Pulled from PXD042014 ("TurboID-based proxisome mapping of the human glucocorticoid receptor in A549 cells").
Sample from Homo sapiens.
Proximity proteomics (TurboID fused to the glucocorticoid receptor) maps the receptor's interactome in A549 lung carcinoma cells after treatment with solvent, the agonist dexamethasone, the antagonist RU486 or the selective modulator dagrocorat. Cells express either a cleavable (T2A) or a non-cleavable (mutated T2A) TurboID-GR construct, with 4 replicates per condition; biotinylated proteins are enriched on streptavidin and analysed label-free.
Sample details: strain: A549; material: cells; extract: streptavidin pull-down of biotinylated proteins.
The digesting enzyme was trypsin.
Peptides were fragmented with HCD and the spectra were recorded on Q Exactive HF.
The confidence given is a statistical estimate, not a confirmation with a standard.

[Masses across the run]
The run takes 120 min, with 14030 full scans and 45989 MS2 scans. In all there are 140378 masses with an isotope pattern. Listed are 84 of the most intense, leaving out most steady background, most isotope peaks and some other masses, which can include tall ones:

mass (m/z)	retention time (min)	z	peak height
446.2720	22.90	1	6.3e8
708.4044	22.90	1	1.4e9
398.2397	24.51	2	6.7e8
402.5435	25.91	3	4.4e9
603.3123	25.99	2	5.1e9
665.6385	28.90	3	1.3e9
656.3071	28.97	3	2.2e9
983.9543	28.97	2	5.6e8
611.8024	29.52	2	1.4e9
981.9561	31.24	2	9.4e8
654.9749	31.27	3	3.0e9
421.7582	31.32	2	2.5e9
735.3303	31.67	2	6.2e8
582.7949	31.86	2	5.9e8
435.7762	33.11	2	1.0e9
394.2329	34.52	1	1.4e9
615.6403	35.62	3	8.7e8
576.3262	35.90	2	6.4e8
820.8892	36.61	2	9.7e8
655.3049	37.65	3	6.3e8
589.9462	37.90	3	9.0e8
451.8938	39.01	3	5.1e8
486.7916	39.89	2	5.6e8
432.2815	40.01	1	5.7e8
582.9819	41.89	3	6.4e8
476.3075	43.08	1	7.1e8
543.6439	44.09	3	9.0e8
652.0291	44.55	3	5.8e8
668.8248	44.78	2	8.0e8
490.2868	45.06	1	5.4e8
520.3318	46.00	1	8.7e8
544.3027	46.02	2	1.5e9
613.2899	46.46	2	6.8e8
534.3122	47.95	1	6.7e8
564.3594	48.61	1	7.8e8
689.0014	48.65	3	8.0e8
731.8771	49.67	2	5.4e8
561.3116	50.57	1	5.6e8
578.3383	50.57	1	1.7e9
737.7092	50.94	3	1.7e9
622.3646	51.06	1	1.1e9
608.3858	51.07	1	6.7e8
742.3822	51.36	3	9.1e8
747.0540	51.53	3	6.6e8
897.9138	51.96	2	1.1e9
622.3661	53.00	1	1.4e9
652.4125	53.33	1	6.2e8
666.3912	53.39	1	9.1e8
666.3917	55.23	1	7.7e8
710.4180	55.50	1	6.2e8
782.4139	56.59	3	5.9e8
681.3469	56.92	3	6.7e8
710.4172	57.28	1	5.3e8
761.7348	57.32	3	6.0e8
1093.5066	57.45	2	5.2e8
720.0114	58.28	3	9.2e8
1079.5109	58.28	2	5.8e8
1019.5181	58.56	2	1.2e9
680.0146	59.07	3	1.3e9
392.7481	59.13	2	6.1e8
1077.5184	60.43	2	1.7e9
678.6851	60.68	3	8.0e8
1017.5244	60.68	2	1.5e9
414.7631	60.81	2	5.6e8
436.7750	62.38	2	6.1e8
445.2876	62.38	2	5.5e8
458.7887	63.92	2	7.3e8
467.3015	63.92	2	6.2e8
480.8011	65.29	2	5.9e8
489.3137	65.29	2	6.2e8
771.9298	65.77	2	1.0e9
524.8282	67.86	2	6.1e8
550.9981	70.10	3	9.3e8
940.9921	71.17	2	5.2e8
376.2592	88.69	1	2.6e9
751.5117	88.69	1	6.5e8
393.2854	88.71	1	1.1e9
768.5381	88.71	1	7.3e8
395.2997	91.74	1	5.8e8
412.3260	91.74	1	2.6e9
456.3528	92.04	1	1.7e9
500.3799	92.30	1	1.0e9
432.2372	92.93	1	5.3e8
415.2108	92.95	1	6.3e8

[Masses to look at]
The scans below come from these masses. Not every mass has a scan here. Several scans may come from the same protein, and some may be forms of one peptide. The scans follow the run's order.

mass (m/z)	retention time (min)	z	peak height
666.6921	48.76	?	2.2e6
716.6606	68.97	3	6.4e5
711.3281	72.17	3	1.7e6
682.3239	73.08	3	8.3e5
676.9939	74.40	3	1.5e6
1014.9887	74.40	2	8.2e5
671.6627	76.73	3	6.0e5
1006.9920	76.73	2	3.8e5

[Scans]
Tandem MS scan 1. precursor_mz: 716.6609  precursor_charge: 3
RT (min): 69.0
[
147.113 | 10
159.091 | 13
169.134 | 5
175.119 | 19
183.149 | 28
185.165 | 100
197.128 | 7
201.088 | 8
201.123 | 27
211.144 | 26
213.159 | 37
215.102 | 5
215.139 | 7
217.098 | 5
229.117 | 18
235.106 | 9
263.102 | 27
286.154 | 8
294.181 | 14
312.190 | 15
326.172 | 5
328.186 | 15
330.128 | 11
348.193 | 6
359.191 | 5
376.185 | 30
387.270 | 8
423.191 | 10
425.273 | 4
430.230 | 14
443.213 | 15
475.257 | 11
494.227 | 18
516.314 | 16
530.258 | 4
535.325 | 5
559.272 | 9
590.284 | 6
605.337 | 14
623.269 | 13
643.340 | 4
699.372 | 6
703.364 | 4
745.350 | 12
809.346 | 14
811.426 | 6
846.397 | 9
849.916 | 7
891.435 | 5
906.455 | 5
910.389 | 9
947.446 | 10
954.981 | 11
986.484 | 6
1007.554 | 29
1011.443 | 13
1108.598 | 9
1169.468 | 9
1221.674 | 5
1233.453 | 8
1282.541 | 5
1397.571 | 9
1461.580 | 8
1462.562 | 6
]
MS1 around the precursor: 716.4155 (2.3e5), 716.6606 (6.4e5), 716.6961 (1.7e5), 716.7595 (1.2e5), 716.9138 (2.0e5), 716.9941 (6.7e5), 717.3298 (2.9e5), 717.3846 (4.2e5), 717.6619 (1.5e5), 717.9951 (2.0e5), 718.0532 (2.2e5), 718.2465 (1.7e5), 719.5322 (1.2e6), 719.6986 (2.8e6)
Peak assignments: 147.113 -> y1 | 159.091 -> immonium W | 185.165 -> a2 | 213.159 -> b2 | 328.186 -> int. DIV | 359.191 -> y3-CH4SO | 376.185 -> int. IFD | 423.191 -> y3 | 430.230 -> y4-CH4SO | 443.213 -> int. DIVD | 475.257 -> b4 | 494.227 -> y4 | 559.272 -> y5-CH4SO | 623.269 -> y5 | 745.350 -> y6-CH4SO | 809.346 -> y6 | 846.397 -> y7-CH4SO | 910.389 -> y7 | 947.446 -> y8-CH4SO | 1011.443 -> y8 | 1233.453 -> y9 | 1282.541 -> y10-CH4SO | 1397.571 -> y11-CH4SO | 1461.580 -> y11
Rank 1: VIFDIVDLC[+119.0041]TTWEAM[+15.9949]EK
Est. probability: 0.90
Source protein: Aldo-keto reductase family 1 member C3 (AKR1C3, P42330)

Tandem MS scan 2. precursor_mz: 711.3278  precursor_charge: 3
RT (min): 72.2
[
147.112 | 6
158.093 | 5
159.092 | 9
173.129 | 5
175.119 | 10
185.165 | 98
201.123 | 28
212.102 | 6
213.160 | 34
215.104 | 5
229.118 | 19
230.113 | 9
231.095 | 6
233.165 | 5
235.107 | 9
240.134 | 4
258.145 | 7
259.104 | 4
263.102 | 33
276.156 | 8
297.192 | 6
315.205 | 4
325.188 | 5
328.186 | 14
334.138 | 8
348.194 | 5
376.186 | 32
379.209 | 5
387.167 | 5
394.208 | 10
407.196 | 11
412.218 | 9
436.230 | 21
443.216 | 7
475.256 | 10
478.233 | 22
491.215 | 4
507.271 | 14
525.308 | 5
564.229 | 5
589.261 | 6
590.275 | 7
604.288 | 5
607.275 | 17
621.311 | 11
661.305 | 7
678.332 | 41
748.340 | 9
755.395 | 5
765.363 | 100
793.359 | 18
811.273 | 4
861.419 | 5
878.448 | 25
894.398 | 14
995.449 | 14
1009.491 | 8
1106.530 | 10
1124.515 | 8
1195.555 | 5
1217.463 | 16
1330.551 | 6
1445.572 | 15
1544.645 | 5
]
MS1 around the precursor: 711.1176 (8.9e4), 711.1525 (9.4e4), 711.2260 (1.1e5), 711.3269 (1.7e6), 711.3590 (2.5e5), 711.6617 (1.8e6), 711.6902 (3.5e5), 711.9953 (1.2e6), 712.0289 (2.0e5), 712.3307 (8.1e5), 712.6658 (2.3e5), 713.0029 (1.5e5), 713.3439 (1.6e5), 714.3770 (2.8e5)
Against scan 1, this peptide measures about 16.00 Da lighter. Shared peaks include scan 1's b2, b4 and y1. Moved by the same mass: scan 1's y3 to 407.196, y4 to 478.233, y5 to 607.275, y6 to 793.359, y7 to 894.398.
Peak assignments: 147.112 -> y1 | 159.092 -> immonium W | 185.165 -> a2 | 213.160 -> b2 | 258.145 -> y2-H2O | 276.156 -> y2 | 328.186 -> int. DIV | 376.186 -> int. IFD | 387.167 -> int. WEA | 407.196 -> y3 | 443.216 -> int. DIVD | 475.256 -> b4 | 478.233 -> y4 | 589.261 -> y5-H2O | 607.275 -> y5 | 793.359 -> y6 | 894.398 -> y7 | 995.449 -> y8 | 1217.463 -> y9 | 1330.551 -> y10 | 1445.572 -> y11 | 1544.645 -> y12
Rank 1: VIFDIVDLC[+119.0041]TTWEAMEK
Est. probability: 0.90
Source protein: Aldo-keto reductase family 1 member C3 (AKR1C3, P42330)

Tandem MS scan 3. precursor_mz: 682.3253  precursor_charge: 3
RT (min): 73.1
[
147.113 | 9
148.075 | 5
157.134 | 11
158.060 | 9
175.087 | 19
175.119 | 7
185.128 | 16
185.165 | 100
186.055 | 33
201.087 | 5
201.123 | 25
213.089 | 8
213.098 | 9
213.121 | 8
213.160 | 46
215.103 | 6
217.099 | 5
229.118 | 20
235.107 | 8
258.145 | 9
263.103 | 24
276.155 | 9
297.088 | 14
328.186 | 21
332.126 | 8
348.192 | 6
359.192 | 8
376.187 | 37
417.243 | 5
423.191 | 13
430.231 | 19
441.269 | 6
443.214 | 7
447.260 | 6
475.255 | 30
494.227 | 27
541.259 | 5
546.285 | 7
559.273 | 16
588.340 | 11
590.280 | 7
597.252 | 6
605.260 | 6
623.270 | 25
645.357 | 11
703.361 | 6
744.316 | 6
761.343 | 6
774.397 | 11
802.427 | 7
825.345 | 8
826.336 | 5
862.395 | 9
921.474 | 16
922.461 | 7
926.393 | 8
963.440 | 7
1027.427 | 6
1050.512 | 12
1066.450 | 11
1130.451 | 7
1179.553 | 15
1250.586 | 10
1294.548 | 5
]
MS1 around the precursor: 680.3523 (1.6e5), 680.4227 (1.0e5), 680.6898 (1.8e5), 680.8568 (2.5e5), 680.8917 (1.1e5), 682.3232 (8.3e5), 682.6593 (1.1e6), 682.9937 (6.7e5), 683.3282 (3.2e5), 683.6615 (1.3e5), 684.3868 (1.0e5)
Against scan 1, the neutral mass is about 103.01 Da lighter. Shared peaks include scan 1's b2, b4, y1, y3, y4 and y5. Shifted by that mass: scan 1's y9 to 1130.451.
Peak assignments: 147.113 -> y1 | 185.165 -> a2 | 213.160 -> b2 | 258.145 -> y2-H2O | 276.155 -> y2 | 328.186 -> int. DIV | 332.126 -> int. DLC | 359.192 -> y3-CH4SO | 376.187 -> int. IFD | 423.191 -> y3 | 430.231 -> y4-CH4SO | 441.269 -> int. IVDL | 443.214 -> int. DIVD | 447.260 -> a4 | 475.255 -> b4 | 494.227 -> y4 | 559.273 -> y5-CH4SO | 588.340 -> b5 | 605.260 -> y5-H2O | 623.270 -> y5 | 761.343 -> y6-CH4SO | 802.427 -> b7 | 825.345 -> y6 | 862.395 -> y7-CH4SO | 926.393 -> y7 | 963.440 -> y8-CH4SO | 1066.450 -> y9-CH4SO | 1130.451 -> y9
Rank 1: VIFDIVDLCTTW[+15.9949]EAM[+15.9949]EK
Est. probability: 0.90
Source protein: Aldo-keto reductase family 1 member C3 (AKR1C3, P42330)

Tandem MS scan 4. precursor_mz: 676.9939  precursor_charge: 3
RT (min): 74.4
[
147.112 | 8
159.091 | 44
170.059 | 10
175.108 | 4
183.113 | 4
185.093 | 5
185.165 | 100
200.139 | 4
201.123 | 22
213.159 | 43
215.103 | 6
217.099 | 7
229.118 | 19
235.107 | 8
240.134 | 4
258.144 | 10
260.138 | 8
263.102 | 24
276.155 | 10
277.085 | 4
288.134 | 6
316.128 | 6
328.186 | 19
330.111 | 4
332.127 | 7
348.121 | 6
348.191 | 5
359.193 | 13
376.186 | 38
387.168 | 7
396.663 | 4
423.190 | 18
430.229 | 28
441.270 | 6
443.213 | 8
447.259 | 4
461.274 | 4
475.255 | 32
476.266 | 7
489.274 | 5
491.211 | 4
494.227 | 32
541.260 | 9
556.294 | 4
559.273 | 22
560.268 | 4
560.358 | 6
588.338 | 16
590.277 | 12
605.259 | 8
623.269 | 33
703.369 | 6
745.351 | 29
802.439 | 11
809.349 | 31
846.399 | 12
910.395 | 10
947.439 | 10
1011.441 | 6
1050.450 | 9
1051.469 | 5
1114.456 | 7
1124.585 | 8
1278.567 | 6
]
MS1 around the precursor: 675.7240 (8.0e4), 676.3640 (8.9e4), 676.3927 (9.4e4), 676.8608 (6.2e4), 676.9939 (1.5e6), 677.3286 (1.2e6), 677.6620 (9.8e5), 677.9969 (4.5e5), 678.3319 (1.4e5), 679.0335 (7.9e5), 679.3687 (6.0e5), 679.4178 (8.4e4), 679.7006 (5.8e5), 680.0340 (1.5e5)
Relative to scan 3, the neutral mass is about 15.99 Da lighter. The peaks in common include scan 3's b4, b5, b7, y1, y2, y3, y4 and y5. Moved by the same mass: scan 3's y6 to 809.349, y7 to 910.395, y9 to 1114.456.
Peak assignments: 147.112 -> y1 | 159.091 -> immonium W | 185.165 -> a2 | 201.123 -> int. DI-CO | 213.159 -> b2 | 215.103 -> int. VD | 217.099 -> int. LC | 229.118 -> int. DI | 235.107 -> int. FD-CO | 258.144 -> y2-H2O | 260.138 -> int. TW-CO | 263.102 -> int. FD | 276.155 -> y2 | 277.085 -> int. M[+15.9949]E | 288.134 -> int. TW | 316.128 -> int. WE | 328.186 -> int. DIV | 330.111 -> int. EAM[+15.9949]-H2O | 332.127 -> int. DLC | 348.121 -> int. EAM[+15.9949] | 359.193 -> y3-CH4SO | 376.186 -> int. IFD | 387.168 -> int. WEA | 396.663 -> y6-NH3^2 | 423.190 -> y3 | 430.229 -> y4-CH4SO | 441.270 -> int. IVDL | 443.213 -> int. DIVD | 447.259 -> a4 | 475.255 -> b4 | 494.227 -> y4 | 559.273 -> y5-CH4SO | 588.338 -> b5 | 605.259 -> y5-H2O | 623.269 -> y5 | 745.351 -> y6-CH4SO | 802.439 -> b7 | 809.349 -> y6 | 846.399 -> y7-CH4SO | 910.395 -> y7 | 947.439 -> y8-CH4SO | 1011.441 -> y8 | 1050.450 -> y9-CH4SO | 1114.456 -> y9 | 1278.567 -> y11-CH4SO
Rank 1: VIFDIVDLCTTWEAM[+15.9949]EK
Est. probability: 0.99
Source protein: Aldo-keto reductase family 1 member C3 (AKR1C3, P42330)

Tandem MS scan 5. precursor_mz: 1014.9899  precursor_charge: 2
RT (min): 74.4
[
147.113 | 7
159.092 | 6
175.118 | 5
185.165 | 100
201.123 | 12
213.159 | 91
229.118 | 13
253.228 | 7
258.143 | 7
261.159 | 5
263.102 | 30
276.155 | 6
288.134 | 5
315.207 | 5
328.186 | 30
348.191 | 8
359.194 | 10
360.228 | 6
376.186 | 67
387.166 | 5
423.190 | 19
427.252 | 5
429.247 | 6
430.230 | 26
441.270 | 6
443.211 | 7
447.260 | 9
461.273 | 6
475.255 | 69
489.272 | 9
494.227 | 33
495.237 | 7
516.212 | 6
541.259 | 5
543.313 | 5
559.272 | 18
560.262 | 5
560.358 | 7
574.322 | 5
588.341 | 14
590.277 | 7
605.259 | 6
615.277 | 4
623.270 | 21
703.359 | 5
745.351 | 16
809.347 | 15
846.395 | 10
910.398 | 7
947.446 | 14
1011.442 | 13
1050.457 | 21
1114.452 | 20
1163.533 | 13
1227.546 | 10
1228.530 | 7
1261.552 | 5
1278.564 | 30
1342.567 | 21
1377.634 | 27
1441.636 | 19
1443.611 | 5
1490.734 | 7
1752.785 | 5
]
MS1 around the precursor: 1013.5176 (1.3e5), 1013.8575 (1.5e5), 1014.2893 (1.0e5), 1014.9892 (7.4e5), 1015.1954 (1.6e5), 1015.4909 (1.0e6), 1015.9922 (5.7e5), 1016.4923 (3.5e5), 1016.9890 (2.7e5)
Same neutral mass as scan 4, in a different charge state and at about the same time. Shared peaks include scan 4's y2, y3, y4, y5, y6, y7, y8 and y9.
Peak assignments: 147.113 -> y1 | 159.092 -> immonium W | 185.165 -> a2 | 201.123 -> int. DI-CO | 213.159 -> b2 | 229.118 -> int. DI | 258.143 -> y2-H2O | 261.159 -> int. IF | 263.102 -> int. FD | 276.155 -> y2 | 288.134 -> int. TW | 328.186 -> int. DIV | 359.194 -> y3-CH4SO | 360.228 -> b3 | 376.186 -> int. IFD | 387.166 -> int. WEA | 423.190 -> y3 | 430.230 -> y4-CH4SO | 441.270 -> int. IVDL | 443.211 -> int. DIVD | 447.260 -> a4 | 475.255 -> b4 | 489.272 -> int. IFDI | 494.227 -> y4 | 559.272 -> y5-CH4SO | 588.341 -> b5 | 605.259 -> y5-H2O | 623.270 -> y5 | 745.351 -> y6-CH4SO | 809.347 -> y6 | 846.395 -> y7-CH4SO | 910.398 -> y7 | 947.446 -> y8-CH4SO | 1011.442 -> y8 | 1050.457 -> y9-CH4SO | 1114.452 -> y9 | 1163.533 -> y10-CH4SO | 1227.546 -> y10 | 1278.564 -> y11-CH4SO | 1342.567 -> y11 | 1377.634 -> y12-CH4SO | 1441.636 -> y12
Rank 1: VIFDIVDLCTTWEAM[+15.9949]EK
Est. probability: 0.99
Source protein: Aldo-keto reductase family 1 member C3 (AKR1C3, P42330)

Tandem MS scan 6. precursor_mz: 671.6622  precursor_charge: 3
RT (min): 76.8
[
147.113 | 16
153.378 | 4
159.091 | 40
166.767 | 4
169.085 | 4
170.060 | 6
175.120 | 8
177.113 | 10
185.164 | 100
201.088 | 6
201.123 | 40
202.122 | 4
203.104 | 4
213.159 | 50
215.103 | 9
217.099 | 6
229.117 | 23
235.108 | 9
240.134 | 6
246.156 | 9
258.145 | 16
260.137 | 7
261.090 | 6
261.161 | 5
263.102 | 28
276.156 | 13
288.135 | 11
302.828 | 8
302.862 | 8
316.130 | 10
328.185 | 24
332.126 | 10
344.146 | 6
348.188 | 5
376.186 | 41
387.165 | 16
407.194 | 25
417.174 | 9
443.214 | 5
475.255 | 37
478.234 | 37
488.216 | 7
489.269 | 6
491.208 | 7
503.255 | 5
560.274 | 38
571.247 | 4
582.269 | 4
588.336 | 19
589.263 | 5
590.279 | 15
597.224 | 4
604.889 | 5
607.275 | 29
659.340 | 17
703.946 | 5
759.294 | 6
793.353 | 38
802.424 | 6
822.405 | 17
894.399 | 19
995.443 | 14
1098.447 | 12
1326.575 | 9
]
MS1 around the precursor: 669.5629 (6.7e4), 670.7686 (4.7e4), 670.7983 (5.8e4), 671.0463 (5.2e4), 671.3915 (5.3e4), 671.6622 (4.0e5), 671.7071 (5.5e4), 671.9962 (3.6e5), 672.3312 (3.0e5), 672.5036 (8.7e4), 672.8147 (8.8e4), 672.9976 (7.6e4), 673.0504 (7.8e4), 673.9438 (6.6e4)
Against scan 4, this peptide measures about 16.00 Da lighter. The peaks in common include scan 4's b2, b4, b5, b7, y1 and y2. Moved by the same mass: scan 4's y3 to 407.194, y4 to 478.234, y5 to 607.275, y6 to 793.353, y7 to 894.399.
Peak assignments: 147.113 -> y1 | 159.091 -> immonium W | 185.164 -> a2 | 201.088 -> int. EA | 201.123 -> int. DI-CO | 203.104 -> int. TT | 213.159 -> b2 | 215.103 -> int. VD | 217.099 -> int. LC | 229.117 -> int. DI | 235.108 -> int. FD-CO | 258.145 -> y2-H2O | 260.137 -> int. TW-CO | 261.090 -> int. ME | 261.161 -> int. IF | 263.102 -> int. FD | 276.156 -> y2 | 288.135 -> int. TW | 316.130 -> int. WE | 328.185 -> int. DIV | 332.126 -> int. DLC | 376.186 -> int. IFD | 387.165 -> int. WEA | 407.194 -> y3 | 417.174 -> int. TWE | 443.214 -> int. DIVD | 475.255 -> b4 | 478.234 -> y4 | 488.216 -> int. TWEA | 489.269 -> int. IFDI | 588.336 -> b5 | 589.263 -> y5-H2O | 607.275 -> y5 | 793.353 -> y6 | 802.424 -> b7 | 894.399 -> y7 | 995.443 -> y8 | 1098.447 -> y9 | 1326.575 -> y11
Rank 1: VIFDIVDLCTTWEAMEK
Est. probability: 0.99
Source protein: Aldo-keto reductase family 1 member C3 (AKR1C3, P42330)

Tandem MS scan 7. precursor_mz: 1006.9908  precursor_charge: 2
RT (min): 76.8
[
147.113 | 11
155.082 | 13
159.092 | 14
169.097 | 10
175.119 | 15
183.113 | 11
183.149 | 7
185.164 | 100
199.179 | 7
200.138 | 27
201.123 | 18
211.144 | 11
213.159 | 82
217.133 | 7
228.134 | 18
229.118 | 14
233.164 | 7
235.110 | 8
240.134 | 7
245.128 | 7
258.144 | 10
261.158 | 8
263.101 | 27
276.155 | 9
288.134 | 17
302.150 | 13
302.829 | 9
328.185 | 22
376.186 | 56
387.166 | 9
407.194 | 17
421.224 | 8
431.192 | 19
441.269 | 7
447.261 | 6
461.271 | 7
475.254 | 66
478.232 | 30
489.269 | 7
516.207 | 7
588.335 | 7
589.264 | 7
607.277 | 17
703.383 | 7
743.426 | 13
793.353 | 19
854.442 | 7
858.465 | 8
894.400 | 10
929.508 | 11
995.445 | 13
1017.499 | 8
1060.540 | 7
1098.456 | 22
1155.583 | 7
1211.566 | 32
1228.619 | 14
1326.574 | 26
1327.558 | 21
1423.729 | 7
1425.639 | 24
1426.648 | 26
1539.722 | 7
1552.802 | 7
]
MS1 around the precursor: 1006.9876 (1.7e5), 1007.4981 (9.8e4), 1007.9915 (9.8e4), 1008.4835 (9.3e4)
Same neutral mass as scan 6, at another charge and at about the same time. The peaks in common include scan 6's y3, y4, y5, y6, y7, y8, y9 and y11.
Peak assignments: 147.113 -> y1 | 159.092 -> immonium W | 185.164 -> a2 | 201.123 -> int. DI-CO | 213.159 -> b2 | 229.118 -> int. DI | 233.164 -> int. IF-CO | 258.144 -> y2-H2O | 261.158 -> int. IF | 263.101 -> int. FD | 276.155 -> y2 | 288.134 -> int. TW | 328.185 -> int. DIV | 376.186 -> int. IFD | 387.166 -> int. WEA | 407.194 -> y3 | 431.192 -> int. VDLC | 441.269 -> int. IVDL | 447.261 -> a4 | 475.254 -> b4 | 478.232 -> y4 | 489.269 -> int. IFDI | 588.335 -> b5 | 589.264 -> y5-H2O | 607.277 -> y5 | 793.353 -> y6 | 894.400 -> y7 | 995.445 -> y8 | 1098.456 -> y9 | 1326.574 -> y11 | 1425.639 -> y12 | 1426.648 -> y12 iso1
Rank 1: VIFDIVDLCTTWEAMEK
Est. probability: 0.99
Source protein: Aldo-keto reductase family 1 member C3 (AKR1C3, P42330)

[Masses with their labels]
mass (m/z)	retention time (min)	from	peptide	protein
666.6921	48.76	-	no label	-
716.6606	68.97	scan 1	VIFDIVDLC[+119.0041]TTWEAM[+15.9949]EK	AKR1C3
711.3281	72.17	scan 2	VIFDIVDLC[+119.0041]TTWEAMEK	AKR1C3
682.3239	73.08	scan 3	VIFDIVDLCTTW[+15.9949]EAM[+15.9949]EK	AKR1C3
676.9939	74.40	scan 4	VIFDIVDLCTTWEAM[+15.9949]EK	AKR1C3
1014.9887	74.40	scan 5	VIFDIVDLCTTWEAM[+15.9949]EK	AKR1C3
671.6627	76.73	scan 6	VIFDIVDLCTTWEAMEK	AKR1C3
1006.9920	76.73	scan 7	VIFDIVDLCTTWEAMEK	AKR1C3